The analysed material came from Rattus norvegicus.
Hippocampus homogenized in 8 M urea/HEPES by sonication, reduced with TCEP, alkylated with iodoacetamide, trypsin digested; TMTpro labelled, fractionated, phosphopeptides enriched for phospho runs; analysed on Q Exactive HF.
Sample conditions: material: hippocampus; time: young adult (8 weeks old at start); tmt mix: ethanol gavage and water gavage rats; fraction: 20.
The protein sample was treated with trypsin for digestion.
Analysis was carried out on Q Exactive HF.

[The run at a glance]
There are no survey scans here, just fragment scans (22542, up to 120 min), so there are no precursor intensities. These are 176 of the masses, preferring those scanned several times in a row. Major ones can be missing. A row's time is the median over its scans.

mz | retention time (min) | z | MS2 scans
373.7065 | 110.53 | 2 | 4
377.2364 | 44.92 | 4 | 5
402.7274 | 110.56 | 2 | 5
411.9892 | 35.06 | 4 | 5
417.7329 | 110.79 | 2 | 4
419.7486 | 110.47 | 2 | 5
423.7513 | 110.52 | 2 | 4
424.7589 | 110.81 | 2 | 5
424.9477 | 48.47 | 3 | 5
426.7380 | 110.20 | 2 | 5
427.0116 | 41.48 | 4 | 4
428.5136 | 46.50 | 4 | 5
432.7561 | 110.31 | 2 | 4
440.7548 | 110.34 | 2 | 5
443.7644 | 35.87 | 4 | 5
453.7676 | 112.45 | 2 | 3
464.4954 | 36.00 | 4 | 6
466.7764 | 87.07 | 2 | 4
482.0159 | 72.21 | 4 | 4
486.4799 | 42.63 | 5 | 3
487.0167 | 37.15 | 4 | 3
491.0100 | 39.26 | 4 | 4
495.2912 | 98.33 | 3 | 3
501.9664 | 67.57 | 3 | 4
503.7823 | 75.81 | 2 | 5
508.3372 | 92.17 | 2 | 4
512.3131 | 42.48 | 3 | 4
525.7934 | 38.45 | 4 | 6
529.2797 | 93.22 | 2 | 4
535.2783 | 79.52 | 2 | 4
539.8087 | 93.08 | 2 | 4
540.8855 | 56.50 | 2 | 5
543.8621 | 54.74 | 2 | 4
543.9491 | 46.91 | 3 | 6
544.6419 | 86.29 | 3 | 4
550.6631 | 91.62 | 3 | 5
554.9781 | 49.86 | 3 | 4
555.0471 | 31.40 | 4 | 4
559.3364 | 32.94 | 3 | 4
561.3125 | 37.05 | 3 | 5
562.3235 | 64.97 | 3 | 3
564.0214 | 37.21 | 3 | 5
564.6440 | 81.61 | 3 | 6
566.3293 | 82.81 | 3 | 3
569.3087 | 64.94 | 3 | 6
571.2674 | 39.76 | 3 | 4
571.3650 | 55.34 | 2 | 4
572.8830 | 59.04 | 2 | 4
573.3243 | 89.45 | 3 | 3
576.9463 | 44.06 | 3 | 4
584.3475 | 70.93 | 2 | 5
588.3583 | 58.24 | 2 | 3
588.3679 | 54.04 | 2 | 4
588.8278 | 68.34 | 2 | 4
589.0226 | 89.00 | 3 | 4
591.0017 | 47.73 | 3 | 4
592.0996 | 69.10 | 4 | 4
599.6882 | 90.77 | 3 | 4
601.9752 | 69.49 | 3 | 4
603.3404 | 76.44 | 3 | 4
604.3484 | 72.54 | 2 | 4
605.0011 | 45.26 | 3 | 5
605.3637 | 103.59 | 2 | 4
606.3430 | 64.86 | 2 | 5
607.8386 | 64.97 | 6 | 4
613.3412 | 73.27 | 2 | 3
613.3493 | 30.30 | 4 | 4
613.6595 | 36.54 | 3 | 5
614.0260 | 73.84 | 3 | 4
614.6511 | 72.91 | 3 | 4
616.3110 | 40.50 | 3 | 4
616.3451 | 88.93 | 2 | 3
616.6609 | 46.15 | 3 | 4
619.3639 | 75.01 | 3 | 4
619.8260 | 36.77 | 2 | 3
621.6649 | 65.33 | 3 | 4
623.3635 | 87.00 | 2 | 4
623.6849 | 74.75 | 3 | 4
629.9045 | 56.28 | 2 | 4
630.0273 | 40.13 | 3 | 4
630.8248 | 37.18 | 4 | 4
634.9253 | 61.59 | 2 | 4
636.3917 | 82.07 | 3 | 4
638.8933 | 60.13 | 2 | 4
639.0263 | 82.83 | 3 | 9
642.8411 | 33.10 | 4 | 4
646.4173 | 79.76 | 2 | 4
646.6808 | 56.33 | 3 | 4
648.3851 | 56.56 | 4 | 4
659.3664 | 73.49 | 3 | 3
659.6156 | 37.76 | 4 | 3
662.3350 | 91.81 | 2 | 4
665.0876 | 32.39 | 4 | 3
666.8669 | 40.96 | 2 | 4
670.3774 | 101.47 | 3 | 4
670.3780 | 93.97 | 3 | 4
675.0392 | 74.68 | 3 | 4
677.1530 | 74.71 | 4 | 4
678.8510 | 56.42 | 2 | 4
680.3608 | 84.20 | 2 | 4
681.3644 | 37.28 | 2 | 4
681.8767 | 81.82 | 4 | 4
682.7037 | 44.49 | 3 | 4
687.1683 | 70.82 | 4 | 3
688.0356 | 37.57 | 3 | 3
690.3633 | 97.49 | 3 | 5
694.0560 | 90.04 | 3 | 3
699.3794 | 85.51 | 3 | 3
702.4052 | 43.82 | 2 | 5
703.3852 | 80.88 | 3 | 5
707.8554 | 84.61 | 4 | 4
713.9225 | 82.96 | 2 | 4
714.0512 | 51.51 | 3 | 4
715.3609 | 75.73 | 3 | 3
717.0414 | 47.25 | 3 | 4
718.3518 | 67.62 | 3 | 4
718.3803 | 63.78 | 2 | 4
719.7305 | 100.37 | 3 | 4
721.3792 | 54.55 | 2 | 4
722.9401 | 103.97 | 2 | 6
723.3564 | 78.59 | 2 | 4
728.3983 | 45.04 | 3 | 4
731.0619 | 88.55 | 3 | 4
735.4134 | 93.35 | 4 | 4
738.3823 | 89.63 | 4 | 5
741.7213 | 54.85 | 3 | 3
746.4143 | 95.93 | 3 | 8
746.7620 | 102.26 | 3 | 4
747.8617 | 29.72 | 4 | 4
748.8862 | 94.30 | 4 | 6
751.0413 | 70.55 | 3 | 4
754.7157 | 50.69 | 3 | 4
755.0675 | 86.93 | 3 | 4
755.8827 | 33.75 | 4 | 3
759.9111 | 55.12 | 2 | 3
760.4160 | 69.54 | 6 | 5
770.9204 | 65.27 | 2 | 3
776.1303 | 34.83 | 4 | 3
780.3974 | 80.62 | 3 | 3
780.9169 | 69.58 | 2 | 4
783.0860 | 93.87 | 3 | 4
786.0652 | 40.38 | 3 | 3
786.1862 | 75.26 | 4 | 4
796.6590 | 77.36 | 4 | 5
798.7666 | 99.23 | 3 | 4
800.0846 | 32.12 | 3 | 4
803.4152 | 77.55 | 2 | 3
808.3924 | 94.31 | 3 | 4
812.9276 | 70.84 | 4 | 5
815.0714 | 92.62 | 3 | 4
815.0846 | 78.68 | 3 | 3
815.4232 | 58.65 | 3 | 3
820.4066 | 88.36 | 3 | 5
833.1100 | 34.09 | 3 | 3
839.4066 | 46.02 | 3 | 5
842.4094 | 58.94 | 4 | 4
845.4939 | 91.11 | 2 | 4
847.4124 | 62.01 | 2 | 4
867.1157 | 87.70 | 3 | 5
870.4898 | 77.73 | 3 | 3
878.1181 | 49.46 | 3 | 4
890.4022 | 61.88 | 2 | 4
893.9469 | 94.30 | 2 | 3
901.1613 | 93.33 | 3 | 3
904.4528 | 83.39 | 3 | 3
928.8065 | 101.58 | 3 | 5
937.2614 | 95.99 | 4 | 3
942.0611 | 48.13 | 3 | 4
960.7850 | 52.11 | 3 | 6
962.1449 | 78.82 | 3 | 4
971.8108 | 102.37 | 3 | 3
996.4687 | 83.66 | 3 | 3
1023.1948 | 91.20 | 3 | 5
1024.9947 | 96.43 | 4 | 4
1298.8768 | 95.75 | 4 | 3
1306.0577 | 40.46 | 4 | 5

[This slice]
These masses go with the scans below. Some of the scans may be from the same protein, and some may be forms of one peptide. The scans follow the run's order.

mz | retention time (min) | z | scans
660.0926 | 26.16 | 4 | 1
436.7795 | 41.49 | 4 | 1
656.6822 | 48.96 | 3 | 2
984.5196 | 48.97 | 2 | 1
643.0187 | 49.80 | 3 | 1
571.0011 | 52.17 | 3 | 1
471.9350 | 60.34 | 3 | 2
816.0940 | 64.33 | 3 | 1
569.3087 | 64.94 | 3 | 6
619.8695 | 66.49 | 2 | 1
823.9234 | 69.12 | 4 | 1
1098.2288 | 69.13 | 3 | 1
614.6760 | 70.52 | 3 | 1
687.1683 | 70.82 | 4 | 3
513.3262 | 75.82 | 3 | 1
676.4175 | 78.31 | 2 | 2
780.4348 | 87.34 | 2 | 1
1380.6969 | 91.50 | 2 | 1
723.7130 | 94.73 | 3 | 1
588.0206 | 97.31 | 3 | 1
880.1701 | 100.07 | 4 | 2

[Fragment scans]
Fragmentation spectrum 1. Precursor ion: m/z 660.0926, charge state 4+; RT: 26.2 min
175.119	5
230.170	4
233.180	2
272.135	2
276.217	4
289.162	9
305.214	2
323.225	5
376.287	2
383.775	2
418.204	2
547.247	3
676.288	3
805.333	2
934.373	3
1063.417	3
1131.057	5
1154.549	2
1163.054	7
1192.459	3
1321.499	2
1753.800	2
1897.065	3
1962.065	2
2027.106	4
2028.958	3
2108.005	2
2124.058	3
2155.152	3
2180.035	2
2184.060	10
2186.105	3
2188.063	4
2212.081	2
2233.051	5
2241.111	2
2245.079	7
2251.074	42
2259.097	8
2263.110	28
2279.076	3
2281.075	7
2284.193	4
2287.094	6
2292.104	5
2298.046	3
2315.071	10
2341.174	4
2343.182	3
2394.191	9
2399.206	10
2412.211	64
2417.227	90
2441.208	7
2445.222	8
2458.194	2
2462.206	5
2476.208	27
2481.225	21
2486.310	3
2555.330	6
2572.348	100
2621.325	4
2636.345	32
Leading candidate: (+304.21)-M(+15.99)K(+304.21)K(+304.21)EEEEEEEENR
Chance of being right: 90%
What each peak is: 175.119: y1, 289.162: y2, 418.204: y3, 547.247: y4, 676.288: y5, 805.333: y6, 934.373: y7, 1063.417: y8, 1192.459: y9, 1321.499: y10, 1753.800: y11, 2186.105: y12, 1962.065: b8, 272.135: y2-NH3, 2027.106: b9-CH4SO, 2445.222: b12-H2O, 305.214: whole tag

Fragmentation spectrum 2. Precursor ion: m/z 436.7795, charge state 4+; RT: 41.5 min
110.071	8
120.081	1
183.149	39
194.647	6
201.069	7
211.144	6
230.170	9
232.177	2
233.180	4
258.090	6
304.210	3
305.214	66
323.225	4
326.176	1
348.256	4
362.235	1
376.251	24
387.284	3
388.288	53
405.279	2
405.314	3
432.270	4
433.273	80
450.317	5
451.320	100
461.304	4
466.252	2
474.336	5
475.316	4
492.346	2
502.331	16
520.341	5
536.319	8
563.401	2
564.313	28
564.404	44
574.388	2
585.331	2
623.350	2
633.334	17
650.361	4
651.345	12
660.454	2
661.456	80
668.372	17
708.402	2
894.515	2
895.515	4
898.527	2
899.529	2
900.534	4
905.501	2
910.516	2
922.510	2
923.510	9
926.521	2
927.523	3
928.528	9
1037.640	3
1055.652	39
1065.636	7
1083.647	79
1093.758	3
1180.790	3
Leading candidate: (+304.21)-AGMSK(+304.21)PIK(+304.21)
Chance of being right: 99%
What each peak is: 451.320: y1, 564.404: y2, 661.456: y3, 1093.758: y4, 1180.790: y5, 376.251: b1, 433.273: b2, 564.313: b3, 651.345: b4, 1083.647: b5, 633.334: b4-H2O, 1065.636: b5-H2O, 348.256: a1, 405.279: a2, 536.319: a3, 623.350: a4, 1055.652: a5, 183.149: internal PI-CO, 211.144: internal PI, 492.346: internal SK(+304.21)-CO, 502.331: internal SK(+304.21)-H2O, 520.341: internal SK(+304.21), 708.402: internal GMSK(+304.21), 305.214: whole tag

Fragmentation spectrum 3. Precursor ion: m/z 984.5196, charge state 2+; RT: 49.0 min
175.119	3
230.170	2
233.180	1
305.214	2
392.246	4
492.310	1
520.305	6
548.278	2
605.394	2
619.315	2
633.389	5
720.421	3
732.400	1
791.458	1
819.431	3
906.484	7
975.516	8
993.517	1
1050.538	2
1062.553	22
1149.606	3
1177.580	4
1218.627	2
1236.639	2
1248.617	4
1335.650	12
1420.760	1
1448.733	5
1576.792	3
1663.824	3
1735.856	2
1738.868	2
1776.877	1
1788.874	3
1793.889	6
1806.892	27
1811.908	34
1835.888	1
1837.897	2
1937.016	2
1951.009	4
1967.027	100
Leading candidate: (+304.21)-SQISADSGVSLASASQR
Chance of being right: 99%
What each peak is: 175.119: y1, 548.278: y5, 619.315: y6, 732.400: y7, 819.431: y8, 975.516: y10, 1062.553: y11, 1177.580: y12, 1248.617: y13, 1335.650: y14, 1448.733: y15, 1576.792: y16, 392.246: b1, 520.305: b2, 633.389: b3, 720.421: b4, 791.458: b5, 906.484: b6, 993.517: b7, 1050.538: b8, 1149.606: b9, 1236.639: b10, 1420.760: b12, 1218.627: b10-H2O, 1776.877: b16-NH3, 492.310: a2, 605.394: a3, 305.214: whole tag

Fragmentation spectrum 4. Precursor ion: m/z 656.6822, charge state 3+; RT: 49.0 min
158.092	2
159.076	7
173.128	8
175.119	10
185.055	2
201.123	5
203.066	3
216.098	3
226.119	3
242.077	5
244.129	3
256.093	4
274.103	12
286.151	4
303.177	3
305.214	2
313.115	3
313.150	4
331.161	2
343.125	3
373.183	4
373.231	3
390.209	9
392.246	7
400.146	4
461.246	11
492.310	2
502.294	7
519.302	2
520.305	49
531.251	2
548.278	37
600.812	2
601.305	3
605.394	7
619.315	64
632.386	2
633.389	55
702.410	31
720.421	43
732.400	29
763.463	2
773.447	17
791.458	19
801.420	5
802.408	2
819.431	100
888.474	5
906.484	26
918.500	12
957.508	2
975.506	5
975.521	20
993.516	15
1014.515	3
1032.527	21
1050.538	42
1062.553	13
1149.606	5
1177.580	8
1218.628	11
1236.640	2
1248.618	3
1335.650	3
Same neutral mass as scan 3, at another charge and at about the same time. The peaks in common include that scan's y6, y7, y8, y10, y11, y12, y13 and y14.
Leading candidate: (+304.21)-SQISADSGVSLASASQR
Chance of being right: 99%
What each peak is: 175.119: y1, 303.177: y2, 390.209: y3, 461.246: y4, 548.278: y5, 619.315: y6, 732.400: y7, 819.431: y8, 918.500: y9, 975.521: y10, 1062.553: y11, 1177.580: y12, 1248.618: y13, 1335.650: y14, 392.246: b1, 520.305: b2, 633.389: b3, 720.421: b4, 791.458: b5, 906.484: b6, 993.516: b7, 1050.538: b8, 1149.606: b9, 1236.640: b10, 158.092: y1-NH3, 286.151: y2-NH3, 373.183: y3-NH3, 531.251: y5-NH3, 601.305: y6-H2O, 801.420: y8-H2O, 802.408: y8-NH3, 957.508: y10-H2O, 502.294: b2-H2O, 702.410: b4-H2O, 773.447: b5-H2O, 888.474: b6-H2O, 975.506: b7-H2O, 1032.527: b8-H2O, 1218.628: b10-H2O, 492.310: a2, 605.394: a3, 763.463: a5, 159.076: internal SA, 173.128: internal IS-CO, 185.055: internal DS-H2O, 201.123: internal IS, 203.066: internal DS, 216.098: internal SQ, 226.119: internal SGV-H2O, 244.129: internal SGV, 256.093: internal SAD-H2O, 274.103: internal SAD, 331.161: internal SGVS, 305.214: whole tag

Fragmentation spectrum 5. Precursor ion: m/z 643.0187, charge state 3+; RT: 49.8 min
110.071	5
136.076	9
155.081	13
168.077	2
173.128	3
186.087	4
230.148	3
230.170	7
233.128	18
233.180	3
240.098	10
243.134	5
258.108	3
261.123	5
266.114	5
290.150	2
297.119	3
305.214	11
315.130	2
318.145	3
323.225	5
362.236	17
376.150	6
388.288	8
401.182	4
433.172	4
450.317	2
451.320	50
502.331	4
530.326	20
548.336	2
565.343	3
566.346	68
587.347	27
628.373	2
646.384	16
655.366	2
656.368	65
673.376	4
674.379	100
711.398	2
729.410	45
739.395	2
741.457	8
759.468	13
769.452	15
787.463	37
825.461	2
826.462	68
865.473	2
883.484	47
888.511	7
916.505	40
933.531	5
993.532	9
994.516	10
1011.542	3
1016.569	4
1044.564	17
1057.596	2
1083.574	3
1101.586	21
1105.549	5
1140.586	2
Leading candidate: (+304.21)-GPAGSIEQGPYDK(+304.21)
Chance of being right: 99%
What each peak is: 451.320: y1, 566.346: y2, 729.410: y3, 826.462: y4, 883.484: y5, 1011.542: y6, 1140.586: y7, 362.236: b1, 530.326: b3, 587.347: b4, 674.379: b5, 787.463: b6, 916.505: b7, 1044.564: b8, 1101.586: b9, 548.336: y2-H2O, 711.398: y3-H2O, 865.473: y5-H2O, 993.532: y6-H2O, 994.516: y6-NH3, 656.368: b5-H2O, 769.452: b6-H2O, 1083.574: b9-H2O, 502.331: a3, 646.384: a5, 759.468: a6, 888.511: a7, 1016.569: a8, 155.081: internal GP, 186.087: internal QG, 233.128: internal PY-CO, 240.098: internal EQ-H2O, 243.134: internal IE, 258.108: internal EQ, 261.123: internal PY, 297.119: internal EQG-H2O, 315.130: internal EQG, 318.145: internal GPY, 376.150: internal PYD, 433.172: internal GPYD, 136.076: imm Y, 305.214: whole tag

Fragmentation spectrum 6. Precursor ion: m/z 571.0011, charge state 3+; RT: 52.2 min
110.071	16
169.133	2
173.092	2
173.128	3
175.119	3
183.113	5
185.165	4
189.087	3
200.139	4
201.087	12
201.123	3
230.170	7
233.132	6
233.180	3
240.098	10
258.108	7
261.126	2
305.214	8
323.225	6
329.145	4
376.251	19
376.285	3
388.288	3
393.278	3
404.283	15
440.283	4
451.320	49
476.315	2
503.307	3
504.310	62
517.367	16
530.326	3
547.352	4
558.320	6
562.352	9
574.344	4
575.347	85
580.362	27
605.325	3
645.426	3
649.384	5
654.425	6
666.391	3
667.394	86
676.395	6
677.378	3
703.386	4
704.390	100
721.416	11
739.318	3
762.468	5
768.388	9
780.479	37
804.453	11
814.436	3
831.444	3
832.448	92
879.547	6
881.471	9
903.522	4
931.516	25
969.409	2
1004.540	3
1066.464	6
Leading candidate: (+304.21)-AQAEQVLSEK(+304.21)
Chance of being right: 99%
What each peak is: 451.320: y1, 580.362: y2, 667.394: y3, 780.479: y4, 879.547: y5, 376.251: b1, 504.310: b2, 575.347: b3, 704.390: b4, 832.448: b5, 931.516: b6, 562.352: y2-H2O, 649.384: y3-H2O, 762.468: y4-H2O, 558.320: b3-NH3, 814.436: b5-H2O, 476.315: a2, 547.352: a3, 676.395: a4, 804.453: a5, 903.522: a6, 173.092: internal AE-CO, 173.128: internal LS-CO, 183.113: internal LS-H2O, 201.087: internal AE, 201.123: internal LS, 240.098: internal EQ-H2O, 258.108: internal EQ, 329.145: internal QAE, 305.214: whole tag

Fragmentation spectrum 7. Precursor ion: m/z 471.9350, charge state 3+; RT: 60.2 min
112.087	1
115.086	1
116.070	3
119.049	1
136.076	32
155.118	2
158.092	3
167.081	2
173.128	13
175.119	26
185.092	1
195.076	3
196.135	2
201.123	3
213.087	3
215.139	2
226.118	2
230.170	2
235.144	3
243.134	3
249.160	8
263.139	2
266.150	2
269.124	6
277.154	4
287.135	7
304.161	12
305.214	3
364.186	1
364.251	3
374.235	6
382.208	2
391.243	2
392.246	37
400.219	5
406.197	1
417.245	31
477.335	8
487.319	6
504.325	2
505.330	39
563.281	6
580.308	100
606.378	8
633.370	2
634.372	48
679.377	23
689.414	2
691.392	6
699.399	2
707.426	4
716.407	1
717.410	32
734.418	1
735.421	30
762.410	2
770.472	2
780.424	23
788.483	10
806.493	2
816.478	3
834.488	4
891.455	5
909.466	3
Leading candidate: (+304.21)-SLETVYLER
Chance of being right: 99%
What each peak is: 175.119: y1, 304.161: y2, 417.245: y3, 580.308: y4, 679.377: y5, 780.424: y6, 909.466: y7, 392.246: b1, 505.330: b2, 634.372: b3, 735.421: b4, 834.488: b5, 158.092: y1-NH3, 287.135: y2-NH3, 400.219: y3-NH3, 563.281: y4-NH3, 762.410: y6-H2O, 891.455: y7-H2O, 487.319: b2-H2O, 717.410: b4-H2O, 816.478: b5-H2O, 364.251: a1, 477.335: a2, 606.378: a3, 707.426: a4, 806.493: a5, 173.128: internal TV-CO, 201.123: internal TV, 215.139: internal LE-CO, 235.144: internal VY-CO, 243.134: internal LE, 249.160: internal YL-CO, 263.139: internal VY, 277.154: internal YL, 364.186: internal TVY, 406.197: internal YLE, 112.087: imm R-NH3, 136.076: imm Y, 305.214: whole tag

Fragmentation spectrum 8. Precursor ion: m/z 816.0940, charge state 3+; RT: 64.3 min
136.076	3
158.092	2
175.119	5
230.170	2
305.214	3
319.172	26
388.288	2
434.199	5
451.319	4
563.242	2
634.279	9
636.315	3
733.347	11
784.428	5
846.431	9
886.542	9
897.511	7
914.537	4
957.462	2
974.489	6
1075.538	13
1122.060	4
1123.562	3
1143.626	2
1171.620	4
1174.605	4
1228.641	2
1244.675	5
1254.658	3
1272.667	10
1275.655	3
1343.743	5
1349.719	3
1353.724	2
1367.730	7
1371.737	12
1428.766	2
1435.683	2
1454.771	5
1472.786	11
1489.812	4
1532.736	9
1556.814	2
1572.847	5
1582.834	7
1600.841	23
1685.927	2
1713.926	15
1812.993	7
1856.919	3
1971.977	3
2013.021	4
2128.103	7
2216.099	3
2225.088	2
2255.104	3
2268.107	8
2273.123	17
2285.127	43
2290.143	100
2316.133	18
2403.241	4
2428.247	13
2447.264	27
Leading candidate: (+304.21)-ERPNLPC(+57.02)TVTQLVAEDGSR
Chance of being right: 99%
What each peak is: 175.119: y1, 319.172: y3, 434.199: y4, 563.242: y5, 634.279: y6, 733.347: y7, 846.431: y8, 974.489: y9, 1075.538: y10, 1174.605: y11, 1275.655: y12, 1435.683: y13, 1532.736: y14, 1856.919: y17, 2013.021: y18, 914.537: b5, 1171.620: b7, 1272.667: b8, 1371.737: b9, 1472.786: b10, 1600.841: b11, 1713.926: b12, 1812.993: b13, 2128.103: b16, 158.092: y1-NH3, 957.462: y9-NH3, 784.428: b4-NH3, 897.511: b5-NH3, 1254.658: b8-H2O, 1353.724: b9-H2O, 1454.771: b10-H2O, 1582.834: b11-H2O, 886.542: a5, 1143.626: a7, 1244.675: a8, 1343.743: a9, 1572.847: a11, 1685.927: a12, 305.214: whole tag

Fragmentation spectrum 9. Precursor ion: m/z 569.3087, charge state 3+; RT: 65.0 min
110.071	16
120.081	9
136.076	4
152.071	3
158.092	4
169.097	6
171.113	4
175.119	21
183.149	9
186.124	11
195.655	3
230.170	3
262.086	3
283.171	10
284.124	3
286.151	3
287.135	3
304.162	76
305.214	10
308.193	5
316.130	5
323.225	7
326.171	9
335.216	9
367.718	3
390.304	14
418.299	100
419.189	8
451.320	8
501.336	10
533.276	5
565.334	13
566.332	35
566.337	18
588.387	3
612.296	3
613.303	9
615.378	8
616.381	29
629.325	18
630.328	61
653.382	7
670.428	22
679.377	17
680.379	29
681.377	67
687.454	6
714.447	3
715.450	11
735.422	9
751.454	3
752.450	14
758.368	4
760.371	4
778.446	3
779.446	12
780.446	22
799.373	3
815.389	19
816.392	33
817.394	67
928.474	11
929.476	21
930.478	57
Leading candidate: (+304.21)-IM(+15.99)NVIGEPIDER
Chance of being right: 99%
What each peak is: 175.119: y1, 304.162: y2, 419.189: y3, 629.325: y5, 758.368: y6, 815.389: y7, 928.474: y8, 418.299: b1, 565.334: b2, 679.377: b3, 778.446: b4, 158.092: y1-NH3, 286.151: y2-H2O, 287.135: y2-NH3, 612.296: y5-NH3, 501.336: b2-CH4SO, 615.378: b3-CH4SO, 714.447: b4-CH4SO, 390.304: a1, 284.124: internal GEP, 326.171: internal PID, 305.214: whole tag

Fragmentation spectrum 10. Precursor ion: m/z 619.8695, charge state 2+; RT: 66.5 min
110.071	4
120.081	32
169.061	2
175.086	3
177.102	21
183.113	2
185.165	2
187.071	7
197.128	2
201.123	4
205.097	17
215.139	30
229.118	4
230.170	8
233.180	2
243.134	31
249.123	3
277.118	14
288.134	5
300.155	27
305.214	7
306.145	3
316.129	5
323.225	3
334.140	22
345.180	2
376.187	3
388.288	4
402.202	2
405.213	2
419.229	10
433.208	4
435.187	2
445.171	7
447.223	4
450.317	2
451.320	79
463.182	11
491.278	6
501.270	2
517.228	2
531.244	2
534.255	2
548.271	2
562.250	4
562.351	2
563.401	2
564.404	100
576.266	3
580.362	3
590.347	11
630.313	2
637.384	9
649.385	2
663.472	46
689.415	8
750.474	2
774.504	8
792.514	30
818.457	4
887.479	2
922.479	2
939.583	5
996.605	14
Leading candidate: IEGFEVLK(+304.21)
Chance of being right: 99%
What each peak is: 451.320: y1, 564.404: y2, 663.472: y3, 792.514: y4, 939.583: y5, 996.605: y6, 243.134: b2, 300.155: b3, 447.223: b4, 576.266: b5, 774.504: y4-H2O, 215.139: a2, 419.229: a4, 548.271: a5, 169.061: internal EG-H2O, 177.102: internal GF-CO, 187.071: internal EG, 201.123: internal EV-CO, 205.097: internal GF, 229.118: internal EV, 249.123: internal FE-CO, 277.118: internal FE, 316.129: internal EGF-H2O, 334.140: internal EGF, 376.187: internal FEV, 433.208: internal GFEV, 463.182: internal EGFE, 120.081: imm F, 305.214: whole tag

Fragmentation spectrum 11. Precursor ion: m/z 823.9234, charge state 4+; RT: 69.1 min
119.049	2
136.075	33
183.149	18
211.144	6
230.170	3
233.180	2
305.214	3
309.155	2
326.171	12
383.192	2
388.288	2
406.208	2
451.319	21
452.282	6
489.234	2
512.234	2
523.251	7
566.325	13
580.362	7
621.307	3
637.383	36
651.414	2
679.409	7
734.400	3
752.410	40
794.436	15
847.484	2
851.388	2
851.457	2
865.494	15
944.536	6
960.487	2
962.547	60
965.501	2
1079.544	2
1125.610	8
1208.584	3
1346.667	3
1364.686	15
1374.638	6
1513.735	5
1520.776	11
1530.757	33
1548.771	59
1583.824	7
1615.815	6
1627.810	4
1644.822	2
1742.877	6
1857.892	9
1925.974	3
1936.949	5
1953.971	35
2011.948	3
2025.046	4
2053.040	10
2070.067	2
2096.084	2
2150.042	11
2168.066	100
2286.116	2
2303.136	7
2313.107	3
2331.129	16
Leading candidate: (+304.21)-FNIDGNNERPSPPPNVDYPLDGEK(+304.21)
Chance of being right: 99%
What each peak is: 451.319: y1, 580.362: y2, 637.383: y3, 752.410: y4, 865.494: y5, 962.547: y6, 1125.610: y7, 452.282: b1, 566.325: b2, 679.409: b3, 794.436: b4, 851.457: b5, 965.501: b6, 1079.544: b7, 1208.584: b8, 1364.686: b9, 1548.771: b11, 1742.877: b13, 1953.971: b15, 2053.040: b16, 2168.066: b17, 2331.129: b18, 734.400: y4-H2O, 847.484: y5-H2O, 944.536: y6-H2O, 1346.667: b9-H2O, 1530.757: b11-H2O, 1627.810: b12-H2O, 1936.949: b15-NH3, 2150.042: b17-H2O, 2313.107: b18-H2O, 651.414: a3, 1520.776: a11, 1925.974: a15, 2025.046: a16, 2303.136: a18, 183.149: internal PL-CO, 211.144: internal PL, 309.155: internal PPN, 326.171: internal PLD, 383.192: internal PLDG, 406.208: internal PPPN, 489.234: internal DYPL, 512.234: internal PLDGE, 523.251: internal PPNVD, 136.075: imm Y, 305.214: whole tag

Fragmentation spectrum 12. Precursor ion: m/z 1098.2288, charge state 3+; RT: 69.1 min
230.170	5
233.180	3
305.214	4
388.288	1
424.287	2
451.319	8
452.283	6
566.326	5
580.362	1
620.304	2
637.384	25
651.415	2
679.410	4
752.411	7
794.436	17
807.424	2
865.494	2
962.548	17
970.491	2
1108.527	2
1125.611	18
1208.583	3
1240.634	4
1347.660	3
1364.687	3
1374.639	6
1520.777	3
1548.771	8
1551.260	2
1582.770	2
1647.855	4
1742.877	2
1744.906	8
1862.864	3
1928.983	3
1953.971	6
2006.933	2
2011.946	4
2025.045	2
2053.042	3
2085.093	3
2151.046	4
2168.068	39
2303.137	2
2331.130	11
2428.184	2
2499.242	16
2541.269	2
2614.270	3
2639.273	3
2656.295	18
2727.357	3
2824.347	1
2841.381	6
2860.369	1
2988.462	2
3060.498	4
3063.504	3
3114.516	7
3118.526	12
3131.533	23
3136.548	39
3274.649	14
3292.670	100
The same neutral mass as scan 11, in a different charge state and at about the same time. The peaks in common include scan 11's b18, y1, y2, y3, y4, y5, y6 and y7.
Leading candidate: (+304.21)-FNIDGNNERPSPPPNVDYPLDGEK(+304.21)
Chance of being right: 99%
What each peak is: 451.319: y1, 580.362: y2, 637.384: y3, 752.411: y4, 865.494: y5, 962.548: y6, 1125.611: y7, 1240.634: y8, 1647.855: y12, 1744.906: y13, 1928.983: y15, 2085.093: y16, 2499.242: y20, 2614.270: y21, 2727.357: y22, 2841.381: y23, 452.283: b1, 566.326: b2, 679.410: b3, 794.436: b4, 1208.583: b8, 1364.687: b9, 1548.771: b11, 1742.877: b13, 1953.971: b15, 2053.042: b16, 2168.068: b17, 2331.130: b18, 2428.184: b19, 2541.269: b20, 2656.295: b21, 1347.660: b9-NH3, 2151.046: b17-NH3, 2639.273: b21-NH3, 2824.347: b23-H2O, 424.287: a1, 651.415: a3, 1520.777: a11, 2025.045: a16, 2303.137: a18, 3292.670: parent, 620.304: internal PPPNVD, 305.214: whole tag

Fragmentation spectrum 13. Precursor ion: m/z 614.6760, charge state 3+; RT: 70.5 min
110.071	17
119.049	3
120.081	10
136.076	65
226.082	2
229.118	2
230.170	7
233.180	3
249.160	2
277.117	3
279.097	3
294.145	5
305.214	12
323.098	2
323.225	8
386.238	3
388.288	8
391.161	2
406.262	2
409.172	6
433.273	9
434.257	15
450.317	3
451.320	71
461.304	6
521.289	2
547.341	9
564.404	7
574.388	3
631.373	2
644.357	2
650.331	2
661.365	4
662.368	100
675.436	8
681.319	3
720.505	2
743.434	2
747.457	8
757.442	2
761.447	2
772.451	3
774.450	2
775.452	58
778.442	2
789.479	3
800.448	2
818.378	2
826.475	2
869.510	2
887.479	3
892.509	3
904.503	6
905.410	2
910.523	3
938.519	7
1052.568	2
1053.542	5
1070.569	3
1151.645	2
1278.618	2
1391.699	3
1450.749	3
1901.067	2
Leading candidate: (+304.21)-ELDLYDN(-17.03)QIK(+304.21)
Chance of being right: 50%
Alternatives: (+304.21)-ELDLYDNQ(-17.03)IK(+304.21) (20%); another sequence or form (30%)
Positional isomers that this scan does not fully resolve.
What each peak is (first sequence): 451.320: y1, 564.404: y2, 789.479: y4, 904.503: y5, 434.257: b1, 547.341: b2, 662.368: b3, 775.452: b4, 938.519: b5, 1053.542: b6, 1278.618: b8, 1391.699: b9, 675.436: y3-NH3, 772.451: y4-NH3, 887.479: y5-NH3, 644.357: b3-H2O, 757.442: b4-H2O, 406.262: a1, 747.457: a4, 910.523: a5, 226.082: internal N(-17.03)Q, 229.118: internal LD, 279.097: internal YD, 136.076: imm Y, 305.214: whole tag

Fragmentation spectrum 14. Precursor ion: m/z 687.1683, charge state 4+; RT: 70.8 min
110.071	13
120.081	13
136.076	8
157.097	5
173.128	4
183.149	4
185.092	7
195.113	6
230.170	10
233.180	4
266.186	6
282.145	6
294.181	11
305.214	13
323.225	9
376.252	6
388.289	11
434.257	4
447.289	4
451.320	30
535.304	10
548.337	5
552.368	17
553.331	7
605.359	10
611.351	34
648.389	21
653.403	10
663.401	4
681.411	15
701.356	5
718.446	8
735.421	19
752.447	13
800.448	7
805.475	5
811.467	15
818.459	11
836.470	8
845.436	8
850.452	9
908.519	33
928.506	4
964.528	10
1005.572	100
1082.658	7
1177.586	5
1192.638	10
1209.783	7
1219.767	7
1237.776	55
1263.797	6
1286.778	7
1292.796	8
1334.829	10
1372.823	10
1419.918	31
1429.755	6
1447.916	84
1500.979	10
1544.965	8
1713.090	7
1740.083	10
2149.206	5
Leading candidate: (+304.21)-AATGISK(+304.21)PLPPVPPSIC(+57.02)K(+304.21)
Chance of being right: 99%
What each peak is: 451.320: y1, 611.351: y2, 811.467: y4, 908.519: y5, 1005.572: y6, 376.252: b1, 447.289: b2, 548.337: b3, 605.359: b4, 718.446: b5, 805.475: b6, 1237.776: b7, 1334.829: b8, 1447.916: b9, 1544.965: b10, 1219.767: b7-H2O, 1209.783: a7, 1419.918: a9, 157.097: internal PS-CO, 185.092: internal PS, 195.113: internal PP, 282.145: internal PPS, 294.181: internal PPV, 305.214: whole tag

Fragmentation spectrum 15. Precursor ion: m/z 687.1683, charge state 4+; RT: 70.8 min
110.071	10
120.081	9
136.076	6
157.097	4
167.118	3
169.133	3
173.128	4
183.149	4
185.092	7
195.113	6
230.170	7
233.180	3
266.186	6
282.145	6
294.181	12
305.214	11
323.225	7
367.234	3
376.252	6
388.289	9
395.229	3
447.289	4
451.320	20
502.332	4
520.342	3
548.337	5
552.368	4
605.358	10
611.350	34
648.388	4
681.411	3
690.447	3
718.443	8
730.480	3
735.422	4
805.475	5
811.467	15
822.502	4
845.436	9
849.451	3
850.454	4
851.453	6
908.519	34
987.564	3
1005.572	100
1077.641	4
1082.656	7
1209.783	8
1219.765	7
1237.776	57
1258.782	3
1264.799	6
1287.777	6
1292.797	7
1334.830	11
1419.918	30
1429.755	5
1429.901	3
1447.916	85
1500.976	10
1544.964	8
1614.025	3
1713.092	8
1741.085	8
The same precursor as scan 14 and at about the same time. The peaks in common include that scan's b8, b9, b10, y1, y2, y4, y5 and y6.
Leading candidate: (+304.21)-AATGISK(+304.21)PLPPVPPSIC(+57.02)K(+304.21)
Chance of being right: 99%
What each peak is: 451.320: y1, 611.350: y2, 811.467: y4, 908.519: y5, 1005.572: y6, 376.252: b1, 447.289: b2, 548.337: b3, 605.358: b4, 718.443: b5, 805.475: b6, 1237.776: b7, 1334.830: b8, 1447.916: b9, 1544.964: b10, 1741.085: b12, 987.564: y6-H2O, 1219.765: b7-H2O, 1429.901: b9-H2O, 520.342: a3, 690.447: a5, 1209.783: a7, 1419.918: a9, 1713.092: a12, 157.097: internal PS-CO, 167.118: internal PP-CO, 185.092: internal PS, 195.113: internal PP, 282.145: internal PPS, 294.181: internal PPV, 395.229: internal PPSI, 730.480: internal ISK(+304.21)P, 305.214: whole tag

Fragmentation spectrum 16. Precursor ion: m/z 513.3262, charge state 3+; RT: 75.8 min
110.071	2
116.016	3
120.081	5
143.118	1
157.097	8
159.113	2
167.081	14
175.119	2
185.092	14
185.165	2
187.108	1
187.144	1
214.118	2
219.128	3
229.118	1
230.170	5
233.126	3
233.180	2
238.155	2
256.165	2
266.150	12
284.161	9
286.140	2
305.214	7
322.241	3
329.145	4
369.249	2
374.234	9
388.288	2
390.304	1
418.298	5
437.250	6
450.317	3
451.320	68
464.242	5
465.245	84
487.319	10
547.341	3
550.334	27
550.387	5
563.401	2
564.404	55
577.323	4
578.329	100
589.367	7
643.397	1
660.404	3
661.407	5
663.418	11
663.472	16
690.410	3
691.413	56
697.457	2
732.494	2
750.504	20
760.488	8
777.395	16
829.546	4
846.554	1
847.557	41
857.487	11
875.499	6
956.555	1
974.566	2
Leading candidate: (+304.21)-C(+57.02)IIPSVIK(+304.21)
Chance of being right: 99%
What each peak is: 451.320: y1, 564.404: y2, 663.472: y3, 750.504: y4, 847.557: y5, 465.245: b1, 578.329: b2, 691.413: b3, 875.499: b5, 974.566: b6, 732.494: y4-H2O, 829.546: y5-H2O, 857.487: b5-H2O, 956.555: b6-H2O, 437.250: a1, 550.334: a2, 663.418: a3, 157.097: internal PS-CO, 159.113: internal SV-CO, 167.081: internal PS-H2O, 185.092: internal PS, 187.108: internal SV, 266.150: internal PSV-H2O, 284.161: internal PSV, 305.214: whole tag

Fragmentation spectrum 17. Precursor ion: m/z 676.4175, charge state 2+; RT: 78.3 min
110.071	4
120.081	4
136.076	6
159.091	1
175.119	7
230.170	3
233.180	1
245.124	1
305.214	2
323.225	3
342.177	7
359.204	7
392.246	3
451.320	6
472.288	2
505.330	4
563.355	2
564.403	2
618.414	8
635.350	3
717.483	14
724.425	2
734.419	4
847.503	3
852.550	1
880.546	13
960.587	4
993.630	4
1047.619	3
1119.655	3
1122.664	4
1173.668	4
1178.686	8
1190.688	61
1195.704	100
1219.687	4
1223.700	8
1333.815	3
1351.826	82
Leading candidate: (+304.21)-SLLVYIPSR
Chance of being right: 99%
What each peak is: 175.119: y1, 359.204: y3, 472.288: y4, 635.350: y5, 734.419: y6, 847.503: y7, 960.587: y8, 392.246: b1, 505.330: b2, 618.414: b3, 717.483: b4, 880.546: b5, 993.630: b6, 245.124: y2-NH3, 342.177: y3-NH3, 852.550: a5, 1351.826: parent, 136.076: imm Y, 305.214: whole tag

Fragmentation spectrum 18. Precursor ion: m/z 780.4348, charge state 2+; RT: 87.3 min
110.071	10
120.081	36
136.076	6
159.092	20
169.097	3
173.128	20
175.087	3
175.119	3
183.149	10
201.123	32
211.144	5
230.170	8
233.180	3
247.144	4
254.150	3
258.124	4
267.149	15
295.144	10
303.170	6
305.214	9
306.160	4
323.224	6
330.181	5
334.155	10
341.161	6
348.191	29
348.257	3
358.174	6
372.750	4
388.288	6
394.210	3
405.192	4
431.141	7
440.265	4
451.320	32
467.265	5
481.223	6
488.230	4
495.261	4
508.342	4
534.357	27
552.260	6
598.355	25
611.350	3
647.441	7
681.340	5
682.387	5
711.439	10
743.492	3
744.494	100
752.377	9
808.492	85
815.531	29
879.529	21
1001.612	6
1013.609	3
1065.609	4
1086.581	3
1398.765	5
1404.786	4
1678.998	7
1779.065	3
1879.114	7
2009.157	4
Leading candidate: TVFFWAPIM(+15.99)K(+304.21)
Chance of being right: 99%
What each peak is: 451.320: y1, 598.355: y2, 711.439: y3, 808.492: y4, 879.529: y5, 440.265: y5²⁺, 1065.609: y6, 201.123: b2, 348.191: b3, 495.261: b4, 681.340: b5, 752.377: b6, 534.357: y2-CH4SO, 647.441: y3-CH4SO, 744.494: y4-CH4SO, 815.531: y5-CH4SO, 1001.612: y6-CH4SO, 330.181: b3-H2O, 173.128: a2, 467.265: a4, 169.097: internal AP, 183.149: internal PI-CO, 211.144: internal PI, 247.144: internal VF, 258.124: internal WA, 267.149: internal FF-CO, 295.144: internal FF, 306.160: internal FW-CO, 334.155: internal FW, 394.210: internal VFF, 405.192: internal FWA, 481.223: internal FFW, 552.260: internal FFWA, 120.081: imm F, 159.092: imm W, 305.214: whole tag

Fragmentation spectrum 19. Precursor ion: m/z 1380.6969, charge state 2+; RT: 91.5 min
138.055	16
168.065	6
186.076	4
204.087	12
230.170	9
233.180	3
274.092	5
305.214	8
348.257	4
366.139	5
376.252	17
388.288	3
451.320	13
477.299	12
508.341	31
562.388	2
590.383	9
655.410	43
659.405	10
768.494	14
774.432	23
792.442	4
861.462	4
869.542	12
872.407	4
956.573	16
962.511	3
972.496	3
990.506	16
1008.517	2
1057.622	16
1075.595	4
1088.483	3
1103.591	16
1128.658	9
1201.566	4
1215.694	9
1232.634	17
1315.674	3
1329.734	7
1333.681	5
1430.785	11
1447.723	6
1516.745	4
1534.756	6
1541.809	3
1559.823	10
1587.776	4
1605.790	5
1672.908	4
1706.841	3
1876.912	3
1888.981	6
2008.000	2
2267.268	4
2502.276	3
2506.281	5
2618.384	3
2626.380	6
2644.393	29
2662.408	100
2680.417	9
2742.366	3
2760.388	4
Leading candidate: (+304.21)-ATLS(+79.97)DSEIETNSATSTIFGK(+304.21)
Chance of being right: 95%
Alternatives: (+304.21)-ATLSDS(+79.97)EIETNSATSTIFGK(+304.21) (5%)
Positional isomers that this scan does not fully resolve.
What each peak is (first sequence): 451.320: y1, 508.341: y2, 655.410: y3, 768.494: y4, 869.542: y5, 956.573: y6, 1057.622: y7, 1128.658: y8, 1215.694: y9, 1329.734: y10, 1430.785: y11, 1559.823: y12, 1672.908: y13, 1888.981: y15, 376.252: b1, 477.299: b2, 590.383: b3, 872.407: b5, 1088.483: b7, 1201.566: b8, 1541.809: y12-H2O, 659.405: b4-H3PO4, 774.432: b5-H3PO4, 861.462: b6-H3PO4, 990.506: b7-H3PO4, 1103.591: b8-H3PO4, 1232.634: b9-H3PO4, 1333.681: b10-H3PO4, 1447.723: b11-H3PO4, 1534.756: b12-H3PO4, 1605.790: b13-H3PO4, 1706.841: b14-H3PO4, 2008.000: b17-H3PO4, 348.257: a1, 562.388: a3, 2760.388: parent, 305.214: whole tag

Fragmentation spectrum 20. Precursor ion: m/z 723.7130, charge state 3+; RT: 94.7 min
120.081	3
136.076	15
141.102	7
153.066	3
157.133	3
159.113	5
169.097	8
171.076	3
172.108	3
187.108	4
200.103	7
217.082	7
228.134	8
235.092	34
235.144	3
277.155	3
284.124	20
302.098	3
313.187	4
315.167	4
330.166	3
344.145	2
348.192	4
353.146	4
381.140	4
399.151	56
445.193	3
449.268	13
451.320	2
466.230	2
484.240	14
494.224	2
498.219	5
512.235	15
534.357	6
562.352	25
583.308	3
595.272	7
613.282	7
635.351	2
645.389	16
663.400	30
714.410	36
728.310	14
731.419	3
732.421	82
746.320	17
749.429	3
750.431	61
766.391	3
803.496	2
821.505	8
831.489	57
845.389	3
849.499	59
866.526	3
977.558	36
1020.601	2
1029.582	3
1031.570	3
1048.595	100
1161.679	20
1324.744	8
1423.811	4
Leading candidate: (+304.21)-GSITSVQAIYVPADDLTD
Chance of being right: 99%
What each peak is: 235.092: y2, 746.320: y7, 845.389: y8, 449.268: b2, 562.352: b3, 663.400: b4, 750.431: b5, 849.499: b6, 977.558: b7, 1048.595: b8, 1161.679: b9, 1324.744: b10, 1423.811: b11, 217.082: y2-H2O, 330.166: y3-H2O, 445.193: y4-H2O, 728.310: y7-H2O, 645.389: b4-H2O, 732.421: b5-H2O, 831.489: b6-H2O, 1031.570: b8-NH3, 534.357: a3, 821.505: a6, 1020.601: a8, 141.102: internal PA-CO, 159.113: internal SV-CO, 169.097: internal PA, 172.108: internal QA-CO, 187.108: internal SV, 200.103: internal QA, 228.134: internal VQ, 277.155: internal IY, 284.124: internal PAD, 302.098: internal ADD, 313.187: internal QAI, 315.167: internal SVQ, 344.145: internal DDL, 348.192: internal AIY, 399.151: internal PADD, 512.235: internal PADDL, 613.282: internal PADDLT, 136.076: imm Y

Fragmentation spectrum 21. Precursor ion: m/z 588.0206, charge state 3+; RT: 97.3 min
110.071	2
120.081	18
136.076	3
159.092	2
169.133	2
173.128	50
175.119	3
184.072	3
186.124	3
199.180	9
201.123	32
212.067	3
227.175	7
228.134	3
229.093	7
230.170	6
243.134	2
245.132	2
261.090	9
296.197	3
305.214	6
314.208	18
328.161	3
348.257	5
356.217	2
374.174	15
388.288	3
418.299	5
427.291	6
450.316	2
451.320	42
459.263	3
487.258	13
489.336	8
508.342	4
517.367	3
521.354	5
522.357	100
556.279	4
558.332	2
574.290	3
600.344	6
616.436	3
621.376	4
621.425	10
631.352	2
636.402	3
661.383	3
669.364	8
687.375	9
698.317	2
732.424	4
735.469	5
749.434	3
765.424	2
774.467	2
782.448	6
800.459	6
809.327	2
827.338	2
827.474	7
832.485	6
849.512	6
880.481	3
Leading candidate: TVLIMELINNVAK(+304.21)
Chance of being right: 99%
What each peak is: 451.320: y1, 522.357: y2, 621.425: y3, 735.469: y4, 849.512: y5, 201.123: b2, 314.208: b3, 427.291: b4, 558.332: b5, 687.375: b6, 800.459: b7, 832.485: y5-NH3, 296.197: b3-H2O, 669.364: b6-H2O, 782.448: b7-H2O, 173.128: a2, 199.180: internal LI-CO, 227.175: internal LI, 228.134: internal IN, 229.093: internal NN, 243.134: internal EL, 245.132: internal IM, 261.090: internal ME, 328.161: internal NNV, 356.217: internal ELI, 374.174: internal IME, 487.258: internal LIME, 305.214: whole tag

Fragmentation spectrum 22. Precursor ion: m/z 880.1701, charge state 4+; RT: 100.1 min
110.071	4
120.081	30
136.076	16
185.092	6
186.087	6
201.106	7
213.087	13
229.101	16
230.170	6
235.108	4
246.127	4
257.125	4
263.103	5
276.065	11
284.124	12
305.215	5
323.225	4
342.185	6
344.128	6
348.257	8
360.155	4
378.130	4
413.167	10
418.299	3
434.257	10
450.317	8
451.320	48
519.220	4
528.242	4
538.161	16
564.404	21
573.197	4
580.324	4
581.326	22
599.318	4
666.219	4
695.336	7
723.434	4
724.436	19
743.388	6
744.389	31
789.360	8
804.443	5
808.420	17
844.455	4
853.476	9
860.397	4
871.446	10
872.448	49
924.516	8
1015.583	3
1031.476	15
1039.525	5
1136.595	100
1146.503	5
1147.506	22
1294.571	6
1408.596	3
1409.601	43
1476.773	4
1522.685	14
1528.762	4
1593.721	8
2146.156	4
Leading candidate: (+304.21)-EFYQC(+57.02)DFDIAGQFDPMIPDAEC(+57.02)LK(+304.21)
Chance of being right: 99%
What each peak is: 451.320: y1, 564.404: y2, 724.436: y3, 853.476: y4, 924.516: y5, 1136.595: y7, 434.257: b1, 581.326: b2, 744.389: b3, 872.448: b4, 1147.506: b6, 1294.571: b7, 1409.601: b8, 1522.685: b9, 1593.721: b10, 844.455: a4, 185.092: internal DP-CO, 186.087: internal GQ, 201.106: internal PM-CO, 213.087: internal DP, 229.101: internal PM, 235.108: internal DF-CO, 257.125: internal AGQ, 263.103: internal DF, 276.065: internal C(+57.02)D, 284.124: internal PDA, 342.185: internal PMI, 344.128: internal DPM, 360.155: internal FDP, 378.130: internal DFD, 413.167: internal PDAE, 538.161: internal C(+57.02)DFD, 573.197: internal PDAEC(+57.02), 120.081: imm F, 136.076: imm Y, 305.215: whole tag

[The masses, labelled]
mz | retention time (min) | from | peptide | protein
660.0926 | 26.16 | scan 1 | (+304.21)-M(+15.99)K(+304.21)K(+304.21)EEEEEEEENR | Fam177a1
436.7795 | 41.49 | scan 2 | (+304.21)-AGMSK(+304.21)PIK(+304.21) | Actr10
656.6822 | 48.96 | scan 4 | (+304.21)-SQISADSGVSLASASQR | Madd
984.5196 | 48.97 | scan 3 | (+304.21)-SQISADSGVSLASASQR | Madd
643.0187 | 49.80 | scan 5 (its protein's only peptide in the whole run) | (+304.21)-GPAGSIEQGPYDK(+304.21) | Clcc1 (rests on one peptide)
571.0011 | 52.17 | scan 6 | (+304.21)-AQAEQVLSEK(+304.21) | Mia2
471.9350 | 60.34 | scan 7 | (+304.21)-SLETVYLER | Ppp1r7
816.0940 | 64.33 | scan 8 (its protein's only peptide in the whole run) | (+304.21)-ERPNLPC(+57.02)TVTQLVAEDGSR | Trabd (rests on one peptide)
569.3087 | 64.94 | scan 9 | (+304.21)-IM(+15.99)NVIGEPIDER | Atp5f1b
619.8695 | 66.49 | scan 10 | IEGFEVLK(+304.21) | Ppp1r7
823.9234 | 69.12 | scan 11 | (+304.21)-FNIDGNNERPSPPPNVDYPLDGEK(+304.21) | Actr10
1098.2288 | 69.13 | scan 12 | (+304.21)-FNIDGNNERPSPPPNVDYPLDGEK(+304.21) | Actr10
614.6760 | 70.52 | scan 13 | (+304.21)-ELDLYDN(-17.03)QIK(+304.21) (uncertain) | Ppp1r7, if the peptide is right
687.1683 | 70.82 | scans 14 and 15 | (+304.21)-AATGISK(+304.21)PLPPVPPSIC(+57.02)K(+304.21) | Madd
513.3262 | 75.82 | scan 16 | (+304.21)-C(+57.02)IIPSVIK(+304.21) | Actr10
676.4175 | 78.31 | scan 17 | (+304.21)-SLLVYIPSR | Gbe1
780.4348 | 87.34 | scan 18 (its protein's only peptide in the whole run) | TVFFWAPIM(+15.99)K(+304.21) | Mpc2 (rests on one peptide)
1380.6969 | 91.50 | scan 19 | (+304.21)-ATLS(+79.97)DSEIETNSATSTIFGK(+304.21) (site uncertain) | Madd
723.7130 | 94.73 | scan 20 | (+304.21)-GSITSVQAIYVPADDLTD | Atp5f1b
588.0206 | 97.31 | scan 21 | TVLIMELINNVAK(+304.21) | Atp5f1b
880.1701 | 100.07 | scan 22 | (+304.21)-EFYQC(+57.02)DFDIAGQFDPMIPDAEC(+57.02)LK(+304.21) | Hars1

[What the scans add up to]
- Scans 2, 11, 12 and 16: 3 peptides of Actin related protein 10 (Actr10, A0A8I6A8R4). These scans cover residues 37-44, 46-53 and 293-316 of its 479 residues.
- Scans 3, 4, 14, 15 and 19: 3 peptides of MAP kinase-activating death domain protein (Madd, O08873). These scans cover residues 730-747, 1118-1134 and 1193-1212 of its 1602 residues.
- Scans 7 and 10: 2 peptides of Protein phosphatase 1 regulatory subunit 7 (Ppp1r7, Q5HZV9). These scans cover residues 91-98 and 322-330 of its 360 residues. Scan 13 may belong here too.
- Scans 9, 20 and 21: 3 peptides of ATP synthase F(1) complex catalytic subunit beta, mitochondrial (Atp5f1b, P10719). These scans cover residues 144-155, 213-225 and 352-369 of its 529 residues.